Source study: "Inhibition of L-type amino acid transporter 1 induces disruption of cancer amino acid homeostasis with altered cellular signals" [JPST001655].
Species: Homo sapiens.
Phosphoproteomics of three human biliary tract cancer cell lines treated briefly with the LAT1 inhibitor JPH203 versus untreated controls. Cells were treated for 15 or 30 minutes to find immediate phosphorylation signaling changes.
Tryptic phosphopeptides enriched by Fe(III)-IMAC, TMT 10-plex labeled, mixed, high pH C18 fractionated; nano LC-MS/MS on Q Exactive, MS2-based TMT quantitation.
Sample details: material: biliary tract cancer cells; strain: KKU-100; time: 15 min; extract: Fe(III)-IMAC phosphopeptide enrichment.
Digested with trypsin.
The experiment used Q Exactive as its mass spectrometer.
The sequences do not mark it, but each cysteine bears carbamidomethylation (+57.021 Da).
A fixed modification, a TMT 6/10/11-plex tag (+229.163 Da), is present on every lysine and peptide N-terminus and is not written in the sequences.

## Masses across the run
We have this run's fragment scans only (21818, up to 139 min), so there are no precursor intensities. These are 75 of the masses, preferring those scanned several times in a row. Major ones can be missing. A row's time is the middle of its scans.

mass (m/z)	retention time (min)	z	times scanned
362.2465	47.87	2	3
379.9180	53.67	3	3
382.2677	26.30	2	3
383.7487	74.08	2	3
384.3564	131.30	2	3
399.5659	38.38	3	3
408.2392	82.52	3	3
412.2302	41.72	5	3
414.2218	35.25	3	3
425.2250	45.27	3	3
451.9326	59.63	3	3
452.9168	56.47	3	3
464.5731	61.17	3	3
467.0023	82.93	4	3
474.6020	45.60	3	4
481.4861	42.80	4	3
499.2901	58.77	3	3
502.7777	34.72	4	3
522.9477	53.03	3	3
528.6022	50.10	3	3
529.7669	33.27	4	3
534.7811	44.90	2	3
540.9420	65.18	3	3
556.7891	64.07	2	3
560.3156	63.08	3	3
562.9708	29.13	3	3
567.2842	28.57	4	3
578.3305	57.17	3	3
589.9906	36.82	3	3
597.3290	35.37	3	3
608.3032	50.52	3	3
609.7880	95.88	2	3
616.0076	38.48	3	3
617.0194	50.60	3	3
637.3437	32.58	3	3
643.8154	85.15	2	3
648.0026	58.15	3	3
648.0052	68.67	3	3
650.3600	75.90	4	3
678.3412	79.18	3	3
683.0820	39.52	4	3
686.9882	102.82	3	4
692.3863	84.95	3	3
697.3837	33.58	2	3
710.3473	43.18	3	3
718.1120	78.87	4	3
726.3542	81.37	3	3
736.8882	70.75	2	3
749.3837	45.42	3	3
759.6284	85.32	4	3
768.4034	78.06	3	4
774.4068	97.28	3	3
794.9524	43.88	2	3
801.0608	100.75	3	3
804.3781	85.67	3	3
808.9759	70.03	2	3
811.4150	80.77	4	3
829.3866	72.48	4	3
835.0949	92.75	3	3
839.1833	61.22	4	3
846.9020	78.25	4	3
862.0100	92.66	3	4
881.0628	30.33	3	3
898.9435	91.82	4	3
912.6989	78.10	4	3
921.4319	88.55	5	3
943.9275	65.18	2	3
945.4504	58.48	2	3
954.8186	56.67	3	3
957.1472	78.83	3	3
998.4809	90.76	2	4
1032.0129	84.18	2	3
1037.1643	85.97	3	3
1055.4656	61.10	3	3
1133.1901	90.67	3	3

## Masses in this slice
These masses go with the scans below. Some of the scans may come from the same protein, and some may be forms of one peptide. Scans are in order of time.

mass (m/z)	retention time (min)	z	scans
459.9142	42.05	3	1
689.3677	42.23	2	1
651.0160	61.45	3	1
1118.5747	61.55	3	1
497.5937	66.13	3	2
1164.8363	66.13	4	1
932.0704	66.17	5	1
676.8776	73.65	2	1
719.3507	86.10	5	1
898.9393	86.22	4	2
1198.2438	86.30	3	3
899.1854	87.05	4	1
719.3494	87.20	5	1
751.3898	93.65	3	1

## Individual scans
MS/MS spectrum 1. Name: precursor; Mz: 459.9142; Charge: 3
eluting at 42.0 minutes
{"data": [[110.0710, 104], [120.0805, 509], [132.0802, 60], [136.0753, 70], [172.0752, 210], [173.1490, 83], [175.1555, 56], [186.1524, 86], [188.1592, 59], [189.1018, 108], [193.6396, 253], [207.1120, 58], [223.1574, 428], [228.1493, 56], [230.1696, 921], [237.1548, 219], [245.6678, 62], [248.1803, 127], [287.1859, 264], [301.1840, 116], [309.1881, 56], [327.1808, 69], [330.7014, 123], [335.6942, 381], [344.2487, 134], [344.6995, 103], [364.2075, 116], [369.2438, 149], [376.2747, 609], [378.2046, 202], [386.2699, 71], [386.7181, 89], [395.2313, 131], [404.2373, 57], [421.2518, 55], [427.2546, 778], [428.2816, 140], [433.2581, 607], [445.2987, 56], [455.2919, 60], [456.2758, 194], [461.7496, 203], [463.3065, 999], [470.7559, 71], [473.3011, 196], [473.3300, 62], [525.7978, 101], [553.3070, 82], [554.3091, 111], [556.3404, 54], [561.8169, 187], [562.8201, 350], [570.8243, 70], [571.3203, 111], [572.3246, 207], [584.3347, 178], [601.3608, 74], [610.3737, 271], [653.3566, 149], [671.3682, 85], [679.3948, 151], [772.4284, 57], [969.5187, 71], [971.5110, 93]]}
Interpretation: RSQS[+79.9663]FSK
Probability: 0.99
From: Cordon-bleu protein-like 1 (COBLL1, Q53SF7)
Fragment ions:
463.31	y2
230.17	intact tag
427.25	parent-H3PO4(3+)
376.27	y1
120.08	imm. F
335.69	b4-H3PO4(2+)
610.37	y3
193.64	b1(2+)
237.15	b2(2+)
473.30	b2
456.28	b2-NH3
584.33	b3-NH3
679.39	y4-H3PO4
301.18	b3(2+)
601.36	b3
386.27	b1
455.29	b2-H2O
445.30	y2-H2O
228.15	b2-H2O(2+)

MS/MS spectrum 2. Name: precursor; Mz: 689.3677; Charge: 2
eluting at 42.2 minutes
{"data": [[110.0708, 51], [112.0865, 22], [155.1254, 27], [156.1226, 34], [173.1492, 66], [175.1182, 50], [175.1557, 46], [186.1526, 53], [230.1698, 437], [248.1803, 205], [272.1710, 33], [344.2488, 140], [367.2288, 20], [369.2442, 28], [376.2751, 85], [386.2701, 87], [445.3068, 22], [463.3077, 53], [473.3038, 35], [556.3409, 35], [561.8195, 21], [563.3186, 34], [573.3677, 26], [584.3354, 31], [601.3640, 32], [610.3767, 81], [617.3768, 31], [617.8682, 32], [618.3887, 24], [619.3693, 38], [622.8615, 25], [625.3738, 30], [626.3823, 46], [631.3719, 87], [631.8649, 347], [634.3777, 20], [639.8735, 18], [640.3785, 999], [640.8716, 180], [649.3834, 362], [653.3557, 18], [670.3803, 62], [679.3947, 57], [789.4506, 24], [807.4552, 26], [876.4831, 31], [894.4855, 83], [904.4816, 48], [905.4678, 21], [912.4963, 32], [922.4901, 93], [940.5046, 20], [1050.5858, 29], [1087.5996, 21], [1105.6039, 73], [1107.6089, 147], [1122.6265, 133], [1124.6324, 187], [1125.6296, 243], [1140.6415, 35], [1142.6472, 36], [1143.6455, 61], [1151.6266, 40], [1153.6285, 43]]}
Same neutral mass as scan 1, at another charge and at about the same time. The peaks in common include that scan's b1, b2, b3, y1, y2 and y3.
Interpretation: RSQS[+79.9663]FSK
Probability: 0.99
From: Cordon-bleu protein-like 1 (COBLL1, Q53SF7)
Fragment ions:
640.38	parent-H3PO4(2+)
230.17	intact tag
386.27	b1
376.28	y1
894.49	y6-H3PO4
610.38	y3
670.38	b4-H3PO4
679.39	y4-H3PO4
463.31	y2
904.48	b6-H3PO4
473.30	b2
601.36	b3
584.34	b3-NH3
573.37	a3
807.46	y5-H3PO4
112.09	imm. R-NH3
445.31	a2

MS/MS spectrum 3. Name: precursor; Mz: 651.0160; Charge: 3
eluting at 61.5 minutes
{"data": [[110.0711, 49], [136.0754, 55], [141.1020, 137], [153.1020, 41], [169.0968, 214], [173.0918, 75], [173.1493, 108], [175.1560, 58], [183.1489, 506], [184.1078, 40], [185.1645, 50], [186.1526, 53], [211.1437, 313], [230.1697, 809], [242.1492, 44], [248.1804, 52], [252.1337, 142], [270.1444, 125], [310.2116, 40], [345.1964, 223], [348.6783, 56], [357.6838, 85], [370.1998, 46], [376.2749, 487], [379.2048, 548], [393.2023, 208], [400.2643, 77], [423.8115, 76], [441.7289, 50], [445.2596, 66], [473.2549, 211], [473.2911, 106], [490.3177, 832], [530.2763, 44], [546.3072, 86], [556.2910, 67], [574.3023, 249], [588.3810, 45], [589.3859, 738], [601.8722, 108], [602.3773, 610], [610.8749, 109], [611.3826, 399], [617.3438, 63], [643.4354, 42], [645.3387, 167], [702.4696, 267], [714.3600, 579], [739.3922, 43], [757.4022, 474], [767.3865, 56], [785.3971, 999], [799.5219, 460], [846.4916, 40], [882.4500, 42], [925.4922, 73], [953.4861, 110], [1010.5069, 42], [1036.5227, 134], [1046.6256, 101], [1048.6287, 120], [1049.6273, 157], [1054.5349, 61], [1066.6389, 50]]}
Interpretation: DQTAS[+79.9663]APATPLVNK
Probability: 0.99
From: Cordon-bleu protein-like 1 (COBLL1, Q53SF7)
Fragment ions:
785.40	b6-H3PO4
490.32	y2
230.17	intact tag
589.39	y3
714.36	b5-H3PO4
183.15	internal-PL-CO
376.27	y1
799.52	y5
211.14	internal-PL
702.47	y4
574.30	b3
345.20	b1
169.10	internal-AP
473.25	b2
645.34	b4
252.13	internal-PAT-H2O
141.10	internal-AP-CO
270.14	internal-PAT
953.49	b8-H3PO4
473.29	y2-NH3
546.31	a3
400.26	y5(2+)
173.09	internal-TA
556.29	b3-H2O
445.26	a2
617.34	a4
1054.53	b9-H3PO4
882.45	b7-H3PO4
310.21	internal-PLV

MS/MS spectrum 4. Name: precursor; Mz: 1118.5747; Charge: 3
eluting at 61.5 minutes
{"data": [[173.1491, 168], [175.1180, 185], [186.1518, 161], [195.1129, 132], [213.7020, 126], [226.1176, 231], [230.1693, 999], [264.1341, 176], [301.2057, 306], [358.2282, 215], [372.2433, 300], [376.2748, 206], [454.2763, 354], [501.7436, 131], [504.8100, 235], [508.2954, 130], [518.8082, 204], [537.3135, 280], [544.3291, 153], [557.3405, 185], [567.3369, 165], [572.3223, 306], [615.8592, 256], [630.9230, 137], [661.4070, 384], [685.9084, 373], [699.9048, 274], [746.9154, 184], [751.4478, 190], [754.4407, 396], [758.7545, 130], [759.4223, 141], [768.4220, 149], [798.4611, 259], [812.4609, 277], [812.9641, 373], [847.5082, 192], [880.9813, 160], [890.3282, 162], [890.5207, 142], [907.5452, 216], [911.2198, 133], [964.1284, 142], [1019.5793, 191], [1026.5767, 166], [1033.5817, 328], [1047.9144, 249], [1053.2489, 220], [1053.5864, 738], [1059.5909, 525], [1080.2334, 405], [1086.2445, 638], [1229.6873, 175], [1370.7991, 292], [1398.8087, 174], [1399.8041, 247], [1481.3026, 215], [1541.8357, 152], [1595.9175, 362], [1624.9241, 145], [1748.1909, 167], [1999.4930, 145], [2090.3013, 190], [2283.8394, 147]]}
Interpretation: AATAARPPAPPPAPQPPSPT[+79.9663]PS[+79.9663]PPRPTLAR
Probability: 0.50
Other candidates: AATAARPPAPPPAPQPPS[+79.9663]PTPS[+79.9663]PPRPTLAR (0.40)
Too few site-determining ions to place the modification firmly.
From: Proline-rich AKT1 substrate 1 (AKT1S1, Q96B36)
Fragment ions, taking the likeliest candidate:
230.17	intact tag
754.44	b6-NH3
812.96	b15(2+) M+1
454.28	y8(2+)
301.21	b1
372.24	b2
1370.80	a13
537.31	y10-H3PO4(2+)
812.46	b15(2+)
699.90	b13(2+)
615.86	b11(2+)
1399.80	b13 M+1
907.55	y8
518.81	b9(2+)
1019.58	b9-NH3
175.12	y1
557.34	y5
1398.81	b13
567.34	b10(2+)
544.33	b4
890.52	y8-NH3

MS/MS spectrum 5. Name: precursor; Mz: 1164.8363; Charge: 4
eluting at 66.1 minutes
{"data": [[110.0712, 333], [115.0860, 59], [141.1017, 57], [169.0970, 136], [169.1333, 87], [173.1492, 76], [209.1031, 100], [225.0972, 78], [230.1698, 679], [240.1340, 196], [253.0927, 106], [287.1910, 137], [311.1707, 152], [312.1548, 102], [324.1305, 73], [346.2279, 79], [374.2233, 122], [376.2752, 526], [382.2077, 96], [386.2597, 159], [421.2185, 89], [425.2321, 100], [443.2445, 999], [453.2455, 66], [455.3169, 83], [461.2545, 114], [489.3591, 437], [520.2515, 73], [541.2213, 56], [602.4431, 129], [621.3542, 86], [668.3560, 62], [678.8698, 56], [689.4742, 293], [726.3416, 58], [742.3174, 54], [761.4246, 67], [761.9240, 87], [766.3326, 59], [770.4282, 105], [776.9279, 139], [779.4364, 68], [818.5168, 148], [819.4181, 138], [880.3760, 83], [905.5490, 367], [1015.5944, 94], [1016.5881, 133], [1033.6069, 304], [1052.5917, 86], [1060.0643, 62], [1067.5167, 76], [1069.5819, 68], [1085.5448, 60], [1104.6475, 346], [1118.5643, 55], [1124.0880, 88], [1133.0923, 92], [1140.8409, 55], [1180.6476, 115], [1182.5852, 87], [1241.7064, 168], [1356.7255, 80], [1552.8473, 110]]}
Interpretation: GSS[+79.9663]PQNTTTPKPSVEGQQPAAAAACEPVDHAQSESILK
Probability: 0.98
From: Inverted formin-2 (INF2, Q27J81)
Fragment ions:
443.24	b3-H3PO4
230.17	intact tag
376.28	y1
489.36	y2
905.55	y6
1104.65	y8
110.07	imm. H
1033.61	y7
689.47	y4
240.13	internal-PAA
1241.71	y9
311.17	internal-PAAA
818.52	y5
776.93	y12(2+)
819.42	b11(2+)
287.19	b1
169.10	internal-PA
1016.59	y7-NH3
602.44	y3
374.22	b2
1552.85	y12
253.09	internal-DH
770.43	b11-H3PO4(2+)
312.15	internal-PVD
209.10	internal-HA
382.21	internal-PAAAA
1015.59	y7-H2O
1133.09	b18-H3PO4(2+)
1182.59	b10-H3PO4
621.35	y9(2+)
455.32	internal-PK
880.38	b6
1356.73	y10
346.23	a2
225.10	internal-DH-CO
520.25	internal-PVDHA
324.13	internal-DHA
453.25	internal-PAAAAA
668.36	b5-H3PO4
1085.54	b9-H3PO4
766.33	b5
141.10	internal-PA-CO
678.87	y10(2+)
541.22	b3

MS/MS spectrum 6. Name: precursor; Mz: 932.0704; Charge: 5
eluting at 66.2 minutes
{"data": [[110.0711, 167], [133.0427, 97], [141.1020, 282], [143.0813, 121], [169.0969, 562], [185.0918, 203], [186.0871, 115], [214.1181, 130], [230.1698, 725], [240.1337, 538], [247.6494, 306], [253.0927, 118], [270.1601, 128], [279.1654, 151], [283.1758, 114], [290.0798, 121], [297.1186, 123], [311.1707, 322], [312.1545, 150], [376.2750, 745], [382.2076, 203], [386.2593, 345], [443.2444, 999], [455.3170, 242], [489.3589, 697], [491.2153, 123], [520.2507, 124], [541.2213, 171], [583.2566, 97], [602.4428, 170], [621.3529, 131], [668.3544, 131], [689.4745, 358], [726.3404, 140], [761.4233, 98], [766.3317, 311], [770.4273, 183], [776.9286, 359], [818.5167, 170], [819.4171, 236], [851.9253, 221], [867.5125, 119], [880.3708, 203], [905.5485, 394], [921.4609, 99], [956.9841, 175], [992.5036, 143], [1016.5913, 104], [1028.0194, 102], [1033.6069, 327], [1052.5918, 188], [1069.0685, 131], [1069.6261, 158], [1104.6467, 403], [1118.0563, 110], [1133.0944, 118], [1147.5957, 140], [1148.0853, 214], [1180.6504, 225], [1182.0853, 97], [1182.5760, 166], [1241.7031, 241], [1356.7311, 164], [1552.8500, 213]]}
The same neutral mass as scan 5, at another charge and at about the same time. The peaks in common include that scan's y6, y7, y8, y9, y9(2+), y10, y12 and y12(2+).
Interpretation: GSS[+79.9663]PQNTTTPKPSVEGQQPAAAAACEPVDHAQSESILK
Probability: 0.75
Other candidates: GS[+79.9663]SPQNTTTPKPSVEGQQPAAAAACEPVDHAQSESILK (0.20)
Too few site-determining ions to place the modification firmly.
From: Inverted formin-2 (INF2, Q27J81)
Fragment ions, taking the likeliest candidate:
443.24	b3-H3PO4
376.28	y1
230.17	intact tag
489.36	y2
169.10	internal-PA
240.13	internal-PAA
1104.65	y8
905.55	y6
776.93	y12(2+)
689.47	y4
1033.61	y7
311.17	internal-PAAA
766.33	b5
141.10	internal-PA-CO
455.32	internal-PK
1241.70	y9
819.42	b11(2+)
1552.85	y12
880.37	b6
185.09	internal-PS
382.21	internal-PAAAA
770.43	b11-H3PO4(2+)
956.98	y15(2+)
541.22	b3
602.44	y3
818.52	y5
110.07	imm. H
1356.73	y10
312.15	internal-PVD
992.50	y16(2+)
1069.07	b17-H3PO4(2+)
668.35	b5-H3PO4
621.35	y9(2+)
214.12	internal-AAA
520.25	internal-PVDHA
143.08	internal-AA
290.08	internal-CE
867.51	internal-PKPSVE
1133.09	b18-H3PO4(2+)
253.09	internal-DH
186.09	internal-GQ
1118.06	b17(2+)
1028.02	y17(2+)
921.46	y14(2+)
1182.09	b18(2+)
133.04	imm. C(cam)

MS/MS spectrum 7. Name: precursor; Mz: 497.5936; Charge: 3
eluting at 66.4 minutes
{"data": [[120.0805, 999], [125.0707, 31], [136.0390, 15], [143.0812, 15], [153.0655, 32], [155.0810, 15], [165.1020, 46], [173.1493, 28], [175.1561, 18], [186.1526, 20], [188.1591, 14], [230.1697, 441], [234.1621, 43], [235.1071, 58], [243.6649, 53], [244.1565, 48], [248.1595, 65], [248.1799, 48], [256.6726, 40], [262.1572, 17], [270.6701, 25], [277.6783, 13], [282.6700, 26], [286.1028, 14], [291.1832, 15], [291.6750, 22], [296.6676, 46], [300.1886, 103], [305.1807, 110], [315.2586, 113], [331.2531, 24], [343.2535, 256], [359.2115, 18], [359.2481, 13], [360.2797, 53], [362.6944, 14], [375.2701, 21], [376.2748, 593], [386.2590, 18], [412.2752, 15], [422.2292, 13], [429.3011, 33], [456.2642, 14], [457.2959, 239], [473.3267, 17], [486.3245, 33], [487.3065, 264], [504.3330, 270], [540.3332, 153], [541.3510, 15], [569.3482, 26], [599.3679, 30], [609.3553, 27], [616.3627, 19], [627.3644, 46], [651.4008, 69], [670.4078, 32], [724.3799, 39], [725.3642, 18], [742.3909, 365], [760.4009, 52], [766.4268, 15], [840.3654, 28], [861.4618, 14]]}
Interpretation: LNT[+79.9663]SDFQK
Probability: 0.95
Other candidates: LNTS[+79.9663]DFQK (0.05)
Too few site-determining ions to place the modification firmly.
From: Proline-rich AKT1 substrate 1 (AKT1S1, Q96B36)
Fragment ions, taking the likeliest candidate:
120.08	imm. F
376.27	y1
230.17	intact tag
742.39	b5-H3PO4
504.33	y2
487.31	y2-NH3
343.25	b1
457.30	b2
540.33	b3-H3PO4
315.26	a1
651.40	y3
244.16	y2-NH3(2+)
627.36	b4-H3PO4
486.32	y2-H2O
429.30	a2
840.37	b5
766.43	y4
359.25	y1-NH3

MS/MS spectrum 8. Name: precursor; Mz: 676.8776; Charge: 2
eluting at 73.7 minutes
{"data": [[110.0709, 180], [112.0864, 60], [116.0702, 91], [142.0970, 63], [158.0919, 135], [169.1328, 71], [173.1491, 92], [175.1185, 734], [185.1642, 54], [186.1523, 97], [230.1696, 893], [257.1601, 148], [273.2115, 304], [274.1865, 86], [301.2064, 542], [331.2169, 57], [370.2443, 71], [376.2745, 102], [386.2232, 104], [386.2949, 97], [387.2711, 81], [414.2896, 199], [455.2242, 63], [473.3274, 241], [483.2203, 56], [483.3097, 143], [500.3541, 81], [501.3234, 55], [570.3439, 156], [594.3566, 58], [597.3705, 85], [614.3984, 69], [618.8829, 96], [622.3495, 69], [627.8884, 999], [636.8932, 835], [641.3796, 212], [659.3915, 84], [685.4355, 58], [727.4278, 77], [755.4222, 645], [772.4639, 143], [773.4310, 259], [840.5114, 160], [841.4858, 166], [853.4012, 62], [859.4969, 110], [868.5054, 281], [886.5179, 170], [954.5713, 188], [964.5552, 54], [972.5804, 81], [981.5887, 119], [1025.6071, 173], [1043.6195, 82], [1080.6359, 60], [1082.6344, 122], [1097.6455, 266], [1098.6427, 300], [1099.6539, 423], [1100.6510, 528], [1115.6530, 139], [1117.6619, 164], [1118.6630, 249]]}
Interpretation: AIS[+79.9663]SANLLVR
Probability: 0.80
Other candidates: AISS[+79.9663]ANLLVR (0.15)
Too few site-determining ions to place the modification firmly.
From: Echinoderm microtubule-associated protein-like 3 (EML3, Q32P44)
Fragment ions, taking the likeliest candidate:
627.89	parent-H3PO4(2+)
230.17	intact tag
175.12	y1
755.42	b6-H3PO4
301.21	b1
273.21	a1
868.51	b7-H3PO4
641.38	b5-H3PO4
414.29	b2
954.57	y9-H3PO4
841.49	y8-H3PO4
570.34	b4-H3PO4
257.16	y2-NH3
772.46	y7
483.31	b3-H3PO4
158.09	y1-NH3
981.59	b8-H3PO4
386.29	a2
274.19	y2
597.37	y5-NH3
387.27	y3
500.35	y4
370.24	y3-NH3
614.40	y5
853.40	b6
112.09	imm. R-NH3
685.44	y6

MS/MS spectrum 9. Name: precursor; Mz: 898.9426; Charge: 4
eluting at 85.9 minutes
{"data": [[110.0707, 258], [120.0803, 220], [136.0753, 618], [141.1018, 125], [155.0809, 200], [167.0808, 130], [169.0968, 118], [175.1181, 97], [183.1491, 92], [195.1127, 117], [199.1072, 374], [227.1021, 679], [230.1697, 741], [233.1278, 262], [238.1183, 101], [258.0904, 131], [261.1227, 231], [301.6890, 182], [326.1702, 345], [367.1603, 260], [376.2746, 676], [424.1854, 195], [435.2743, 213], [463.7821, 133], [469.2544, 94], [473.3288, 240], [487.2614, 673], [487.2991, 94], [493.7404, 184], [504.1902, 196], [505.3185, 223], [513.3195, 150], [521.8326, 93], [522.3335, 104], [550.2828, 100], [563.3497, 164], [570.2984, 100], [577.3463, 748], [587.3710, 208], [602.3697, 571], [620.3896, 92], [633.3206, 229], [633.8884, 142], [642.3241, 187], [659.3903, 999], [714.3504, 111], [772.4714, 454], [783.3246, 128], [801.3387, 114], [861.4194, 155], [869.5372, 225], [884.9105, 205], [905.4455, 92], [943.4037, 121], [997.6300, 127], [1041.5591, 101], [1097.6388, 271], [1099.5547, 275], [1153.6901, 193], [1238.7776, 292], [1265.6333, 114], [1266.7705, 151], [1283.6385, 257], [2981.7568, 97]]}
Interpretation: ETTSHNSLTT[+79.9663]PCYTPYYVAPEVLGPEK
Probability: 0.45
Other candidates: ETTSHNSLT[+79.9663]TPCYTPYYVAPEVLGPEK (0.15); ETTSHNSLTTPCY[+79.9663]TPYYVAPEVLGPEK (0.10); ETTSHNSLTTPCYTPY[+79.9663]YVAPEVLGPEK (0.10); anything else (0.20)
Too few site-determining ions to place the modification firmly.
From: MAP kinase-activated protein kinase 2 (MAPKAPK2, P49137), if the peptide is right
Fragment ions, taking the likeliest candidate:
659.39	y4
230.17	intact tag
376.27	y1
136.08	imm. Y
602.37	y3
772.47	y5
326.17	internal-PEV
1099.55	b8
1097.64	y8
110.07	imm. H
1283.64	b10-H3PO4
505.32	y2
424.19	internal-PYY
642.32	b10-H3PO4(2+)
493.74	b7(2+)
301.69	y3(2+)
943.40	b14-NH3(2+)
550.28	b8(2+)

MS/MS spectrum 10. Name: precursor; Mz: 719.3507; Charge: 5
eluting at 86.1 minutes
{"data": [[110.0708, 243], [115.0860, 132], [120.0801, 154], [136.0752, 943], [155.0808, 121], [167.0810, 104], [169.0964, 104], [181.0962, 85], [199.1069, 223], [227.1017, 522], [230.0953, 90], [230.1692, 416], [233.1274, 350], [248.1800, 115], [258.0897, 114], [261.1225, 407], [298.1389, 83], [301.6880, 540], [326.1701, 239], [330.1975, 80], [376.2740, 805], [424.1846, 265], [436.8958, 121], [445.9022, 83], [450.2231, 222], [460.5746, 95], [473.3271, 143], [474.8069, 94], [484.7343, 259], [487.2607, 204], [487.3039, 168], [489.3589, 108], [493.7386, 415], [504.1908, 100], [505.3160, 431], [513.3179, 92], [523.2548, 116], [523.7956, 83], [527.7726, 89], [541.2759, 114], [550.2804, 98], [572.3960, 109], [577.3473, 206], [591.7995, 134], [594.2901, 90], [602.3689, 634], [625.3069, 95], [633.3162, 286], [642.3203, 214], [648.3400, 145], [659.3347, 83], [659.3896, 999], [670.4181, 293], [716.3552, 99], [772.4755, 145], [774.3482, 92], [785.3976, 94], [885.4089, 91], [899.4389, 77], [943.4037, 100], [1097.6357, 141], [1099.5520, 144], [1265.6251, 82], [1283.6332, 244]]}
Interpretation: ETTSHNSLT[+79.9663]TPCYTPYYVAPEVLGPEK
Probability: 0.55
Other candidates: ETTSHNSLTT[+79.9663]PCYTPYYVAPEVLGPEK (0.20); ETTSHNS[+79.9663]LTTPCYTPYYVAPEVLGPEK (0.10)
Too few site-determining ions to place the modification firmly.
From: MAP kinase-activated protein kinase 2 (MAPKAPK2, P49137)
Fragment ions, taking the likeliest candidate:
659.39	y4
136.08	imm. Y
376.27	y1
602.37	y3
301.69	y3(2+)
227.10	internal-PE
505.32	y2
230.17	intact tag
493.74	b7(2+)
261.12	internal-PY
233.13	internal-PY-CO
424.18	internal-PYY
484.73	b7-H2O(2+)
1283.63	b10-H3PO4
110.07	imm. H
326.17	internal-PEV
199.11	internal-TP
450.22	b6(2+)
642.32	b10-H3PO4(2+)
487.30	y2-H2O
648.34	b4
772.48	y5
1099.55	b8
1097.64	y8
591.80	b9-H3PO4(2+)
155.08	internal-GP
523.25	internal-PYYV
541.28	b8-H2O(2+)
258.09	internal-PC
169.10	internal-AP
550.28	b8(2+)
785.40	b5
594.29	internal-PYYVA
230.10	internal-PC-CO
181.10	internal-TP-H2O
298.14	internal-APE
330.20	y4(2+)
899.44	b6

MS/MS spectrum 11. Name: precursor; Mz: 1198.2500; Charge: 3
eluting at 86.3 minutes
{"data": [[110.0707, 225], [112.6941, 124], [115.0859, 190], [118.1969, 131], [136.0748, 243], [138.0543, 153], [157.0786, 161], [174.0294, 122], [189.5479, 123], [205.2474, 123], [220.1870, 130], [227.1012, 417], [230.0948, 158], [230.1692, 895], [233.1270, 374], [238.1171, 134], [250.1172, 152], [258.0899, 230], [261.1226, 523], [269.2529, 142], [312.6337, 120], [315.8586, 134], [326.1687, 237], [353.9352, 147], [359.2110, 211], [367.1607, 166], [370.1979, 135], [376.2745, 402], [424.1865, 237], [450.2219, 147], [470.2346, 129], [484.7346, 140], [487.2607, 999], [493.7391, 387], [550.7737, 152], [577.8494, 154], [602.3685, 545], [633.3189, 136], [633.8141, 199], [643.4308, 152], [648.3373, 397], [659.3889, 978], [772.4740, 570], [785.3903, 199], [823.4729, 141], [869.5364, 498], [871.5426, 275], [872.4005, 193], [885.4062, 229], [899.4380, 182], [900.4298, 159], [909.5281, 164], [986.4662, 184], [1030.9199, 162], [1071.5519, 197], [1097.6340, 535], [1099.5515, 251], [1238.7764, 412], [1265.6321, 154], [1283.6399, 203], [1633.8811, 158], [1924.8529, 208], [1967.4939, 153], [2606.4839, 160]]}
Interpretation: ETTSHNSLTT[+79.9663]PCYTPYYVAPEVLGPEK
Probability: 0.30
Other candidates: ETTSHNSLTTPCYT[+79.9663]PYYVAPEVLGPEK (0.20); ETTSHNSLTTPCYTPYY[+79.9663]VAPEVLGPEK (0.15); ETTSHNSLTTPCYTPY[+79.9663]YVAPEVLGPEK (0.15); anything else (0.20)
Too few site-determining ions to place the modification firmly.
From: MAP kinase-activated protein kinase 2 (MAPKAPK2, P49137), if the peptide is right
Fragment ions, taking the likeliest candidate:
659.39	y4
230.17	intact tag
772.47	y5
602.37	y3
1097.63	y8
376.27	y1
648.34	b4
493.74	b7(2+)
871.54	y6
1099.55	b8
136.07	imm. Y
326.17	internal-PEV
424.19	internal-PYY
110.07	imm. H
359.21	b1
1283.64	b10-H3PO4
785.39	b5
1071.55	a8
986.47	b7
899.44	b6
450.22	b6(2+)
484.73	b7-H2O(2+)

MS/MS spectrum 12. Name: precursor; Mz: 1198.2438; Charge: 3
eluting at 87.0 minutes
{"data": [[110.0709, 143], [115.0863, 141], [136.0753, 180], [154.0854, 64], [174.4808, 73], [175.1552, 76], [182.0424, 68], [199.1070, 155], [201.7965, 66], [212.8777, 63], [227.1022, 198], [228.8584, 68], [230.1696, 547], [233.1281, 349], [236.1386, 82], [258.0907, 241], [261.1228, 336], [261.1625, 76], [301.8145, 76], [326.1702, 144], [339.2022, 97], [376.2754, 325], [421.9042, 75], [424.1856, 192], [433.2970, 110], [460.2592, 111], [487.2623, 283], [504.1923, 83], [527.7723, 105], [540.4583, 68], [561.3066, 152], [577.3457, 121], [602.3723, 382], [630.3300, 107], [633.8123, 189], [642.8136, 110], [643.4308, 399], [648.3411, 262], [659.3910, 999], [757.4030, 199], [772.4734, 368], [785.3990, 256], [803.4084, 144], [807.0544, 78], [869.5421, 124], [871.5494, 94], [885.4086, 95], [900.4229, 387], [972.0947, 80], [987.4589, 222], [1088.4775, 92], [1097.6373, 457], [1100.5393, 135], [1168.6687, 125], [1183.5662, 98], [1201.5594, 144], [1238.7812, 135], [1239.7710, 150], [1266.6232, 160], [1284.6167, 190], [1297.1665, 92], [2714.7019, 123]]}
Interpretation: ETTSHNSLTTPCYT[+79.9663]PYYVAPEVLGPEK
Probability: 0.25
Other candidates: ETTSHNSLTT[+79.9663]PCYTPYYVAPEVLGPEK (0.15); ETTSHNSLTTPCY[+79.9663]TPYYVAPEVLGPEK (0.15); ETTSHNSLTTPCYTPY[+79.9663]YVAPEVLGPEK (0.10); anything else (0.35)
Too few site-determining ions to place the modification firmly.
From: MAP kinase-activated protein kinase 2 (MAPKAPK2, P49137), if the peptide is right
Fragment ions, taking the likeliest candidate:
659.39	y4
230.17	intact tag
1097.64	y8
602.37	y3
772.47	y5
376.28	y1
648.34	b4
785.40	b5
757.40	a5
424.19	internal-PYY
1284.62	b10-NH3
136.08	imm. Y
561.31	b3
326.17	internal-PEV
110.07	imm. H
1168.67	y9
460.26	b2
642.81	b10-NH3(2+)
630.33	b4-H2O
1183.57	b9-NH3
871.55	y6

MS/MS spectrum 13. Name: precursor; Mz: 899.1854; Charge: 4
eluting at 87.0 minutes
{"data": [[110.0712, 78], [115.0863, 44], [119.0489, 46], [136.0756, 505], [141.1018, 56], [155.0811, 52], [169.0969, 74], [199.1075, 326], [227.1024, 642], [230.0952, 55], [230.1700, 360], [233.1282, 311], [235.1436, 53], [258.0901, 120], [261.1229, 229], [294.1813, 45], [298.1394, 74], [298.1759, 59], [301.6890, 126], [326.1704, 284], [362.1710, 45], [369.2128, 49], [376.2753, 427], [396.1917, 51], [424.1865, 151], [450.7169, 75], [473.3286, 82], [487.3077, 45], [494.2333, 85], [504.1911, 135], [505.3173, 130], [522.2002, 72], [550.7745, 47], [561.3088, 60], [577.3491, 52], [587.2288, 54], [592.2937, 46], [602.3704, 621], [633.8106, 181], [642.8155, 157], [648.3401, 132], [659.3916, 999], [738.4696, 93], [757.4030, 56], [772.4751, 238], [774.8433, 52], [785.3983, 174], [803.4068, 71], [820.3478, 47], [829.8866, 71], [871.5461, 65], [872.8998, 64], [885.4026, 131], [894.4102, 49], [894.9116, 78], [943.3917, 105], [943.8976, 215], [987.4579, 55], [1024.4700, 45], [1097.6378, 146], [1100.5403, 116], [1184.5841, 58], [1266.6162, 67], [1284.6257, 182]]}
Interpretation: ETTSHN[+0.9840]S[+79.9663]LTTPCYTPYYVAPEVLGPEK
Probability: 0.90
From: MAP kinase-activated protein kinase 2 (MAPKAPK2, P49137)
Fragment ions:
659.39	y4
227.10	internal-PE
602.37	y3
136.08	imm. Y
376.28	y1
230.17	intact tag
199.11	internal-TP
233.13	internal-PY-CO
326.17	internal-PEV
772.48	y5
261.12	internal-PY
943.90	b14-H2O(2+) M+1
1284.63	b10-H3PO4
785.40	b5
642.82	b10-H3PO4(2+)
424.19	internal-PYY
1097.64	y8
648.34	b4
505.32	y2
301.69	y3(2+)
258.09	internal-PC
943.39	b14-H2O(2+)
110.07	imm. H
450.72	b6(2+)
169.10	internal-AP
298.14	internal-APE
522.20	internal-TPCY
871.55	y6
561.31	b3
757.40	a5
141.10	internal-AP-CO
230.10	internal-PC-CO
155.08	internal-GP
820.35	b12(2+)
592.29	b9-H3PO4(2+)
362.17	internal-YTP
487.31	y2-H2O

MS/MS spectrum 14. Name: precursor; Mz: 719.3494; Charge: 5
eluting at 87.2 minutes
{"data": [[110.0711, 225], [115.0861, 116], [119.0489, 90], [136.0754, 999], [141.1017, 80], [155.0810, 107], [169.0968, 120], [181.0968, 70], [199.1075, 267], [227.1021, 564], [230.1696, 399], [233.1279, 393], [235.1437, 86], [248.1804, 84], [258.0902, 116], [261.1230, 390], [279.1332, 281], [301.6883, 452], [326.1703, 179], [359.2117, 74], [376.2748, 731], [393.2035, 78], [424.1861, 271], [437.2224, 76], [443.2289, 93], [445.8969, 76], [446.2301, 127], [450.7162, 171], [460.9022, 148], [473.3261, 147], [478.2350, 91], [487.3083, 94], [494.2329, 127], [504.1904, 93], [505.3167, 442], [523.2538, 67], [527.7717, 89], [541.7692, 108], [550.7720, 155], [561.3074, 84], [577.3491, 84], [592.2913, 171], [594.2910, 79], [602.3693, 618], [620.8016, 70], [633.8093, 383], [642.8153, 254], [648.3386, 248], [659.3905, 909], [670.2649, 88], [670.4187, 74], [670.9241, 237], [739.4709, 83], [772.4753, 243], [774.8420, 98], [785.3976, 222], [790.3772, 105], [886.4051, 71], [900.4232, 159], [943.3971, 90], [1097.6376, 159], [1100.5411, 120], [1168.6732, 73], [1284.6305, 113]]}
Interpretation: ETTSHNS[+79.9663]LTTPCYTPYYVAPEVLGPEK
Probability: 0.25
Other candidates: ETTSHNSLTT[+79.9663]PCYTPYYVAPEVLGPEK (0.15); ETTSHNSLTTPCYT[+79.9663]PYYVAPEVLGPEK (0.15); ETTSHNSLTTPCY[+79.9663]TPYYVAPEVLGPEK (0.10); anything else (0.35)
Too few site-determining ions to place the modification firmly.
From: MAP kinase-activated protein kinase 2 (MAPKAPK2, P49137), if the peptide is right
Fragment ions, taking the likeliest candidate:
136.08	imm. Y
659.39	y4
376.27	y1
602.37	y3
227.10	internal-PE
301.69	y3(2+)
505.32	y2
230.17	intact tag
233.13	internal-PY-CO
261.12	internal-PY
424.19	internal-PYY
199.11	internal-TP
648.34	b4
772.48	y5
110.07	imm. H
785.40	b5
326.17	internal-PEV
1097.64	y8
169.10	internal-AP
258.09	internal-PC
155.08	internal-GP
487.31	y2-H2O
943.40	b14-NH3(2+)
561.31	b3
141.10	internal-AP-CO
594.29	internal-PYYVA
393.20	b5(2+)
359.21	b1
1168.67	y9
181.10	internal-TP-H2O
523.25	internal-PYYV

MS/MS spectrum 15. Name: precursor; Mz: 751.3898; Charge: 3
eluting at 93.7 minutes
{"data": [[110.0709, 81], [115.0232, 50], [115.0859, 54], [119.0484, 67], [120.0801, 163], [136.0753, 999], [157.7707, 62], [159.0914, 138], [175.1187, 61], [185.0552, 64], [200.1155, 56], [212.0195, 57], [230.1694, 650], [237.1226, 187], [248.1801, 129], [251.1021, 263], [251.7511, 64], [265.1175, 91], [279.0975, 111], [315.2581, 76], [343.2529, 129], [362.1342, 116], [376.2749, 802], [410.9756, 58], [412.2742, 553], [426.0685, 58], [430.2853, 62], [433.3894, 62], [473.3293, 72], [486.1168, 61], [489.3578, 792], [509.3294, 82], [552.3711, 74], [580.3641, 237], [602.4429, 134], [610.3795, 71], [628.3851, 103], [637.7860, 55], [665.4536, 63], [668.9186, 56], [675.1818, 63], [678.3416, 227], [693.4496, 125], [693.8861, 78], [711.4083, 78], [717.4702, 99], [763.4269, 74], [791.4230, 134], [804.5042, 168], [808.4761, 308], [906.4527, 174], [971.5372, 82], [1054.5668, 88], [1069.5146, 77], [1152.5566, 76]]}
Interpretation: IS[+79.9663]PAIDYTYDSDILK
Probability: 0.99
From: eIF-2-alpha kinase GCN2 (EIF2AK4, Q9P2K8)
Fragment ions:
136.08	imm. Y
376.27	y1
489.36	y2
230.17	intact tag
412.27	b2-H3PO4
808.48	b6-H3PO4
251.10	internal-DY-CO
580.36	b4-H3PO4
678.34	b4
237.12	internal-YT-CO
906.45	b6
804.50	y5
602.44	y3
791.42	b5
343.25	b1
693.45	b5-H3PO4
279.10	internal-DY
717.47	y4
265.12	internal-YT
971.54	b7-H3PO4
509.33	b3-H3PO4
1069.51	b7
1152.56	b8-H2O
315.26	a1
763.43	a5

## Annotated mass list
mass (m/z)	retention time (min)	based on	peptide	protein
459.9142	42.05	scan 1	RSQS[+79.9663]FSK	COBLL1
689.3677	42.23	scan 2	RSQS[+79.9663]FSK	COBLL1
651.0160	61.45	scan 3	DQTAS[+79.9663]APATPLVNK	COBLL1
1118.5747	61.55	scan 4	AATAARPPAPPPAPQPPSPT[+79.9663]PS[+79.9663]PPRPTLAR (site uncertain)	AKT1S1
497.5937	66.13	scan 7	LNT[+79.9663]SDFQK (site uncertain)	AKT1S1
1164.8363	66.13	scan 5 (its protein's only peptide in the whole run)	GSS[+79.9663]PQNTTTPKPSVEGQQPAAAAACEPVDHAQSESILK	INF2 (rests on one peptide)
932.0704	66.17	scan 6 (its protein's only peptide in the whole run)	GSS[+79.9663]PQNTTTPKPSVEGQQPAAAAACEPVDHAQSESILK (site uncertain)	INF2 (rests on one peptide)
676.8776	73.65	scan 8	AIS[+79.9663]SANLLVR (site uncertain)	EML3
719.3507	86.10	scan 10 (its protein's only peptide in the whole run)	ETTSHNSLT[+79.9663]TPCYTPYYVAPEVLGPEK (site uncertain)	MAPKAPK2 (rests on one peptide)
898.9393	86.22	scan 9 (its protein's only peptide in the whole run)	ETTSHNSLTT[+79.9663]PCYTPYYVAPEVLGPEK (only a guess)	MAPKAPK2, if the peptide is right (rests on one peptide)
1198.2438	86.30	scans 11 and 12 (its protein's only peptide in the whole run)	ETTSHNSLTT[+79.9663]PCYTPYYVAPEVLGPEK (only a guess)	MAPKAPK2, if the peptide is right (rests on one peptide)
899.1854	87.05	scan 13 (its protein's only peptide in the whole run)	ETTSHN[+0.9840]S[+79.9663]LTTPCYTPYYVAPEVLGPEK	MAPKAPK2 (rests on one peptide)
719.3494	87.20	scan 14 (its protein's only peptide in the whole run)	ETTSHNS[+79.9663]LTTPCYTPYYVAPEVLGPEK (only a guess)	MAPKAPK2, if the peptide is right (rests on one peptide)
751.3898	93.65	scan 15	IS[+79.9663]PAIDYTYDSDILK	EIF2AK4

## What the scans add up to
- Scans 1, 2 and 3: 2 peptides of Cordon-bleu protein-like 1 (COBLL1, Q53SF7). These scans cover residues 252-265 and 995-1001 of its 1128 residues.
- Scans 4 and 7: 2 peptides of Proline-rich AKT1 substrate 1 (AKT1S1, Q96B36). These scans cover residues 71-100 and 244-251 of its 256 residues.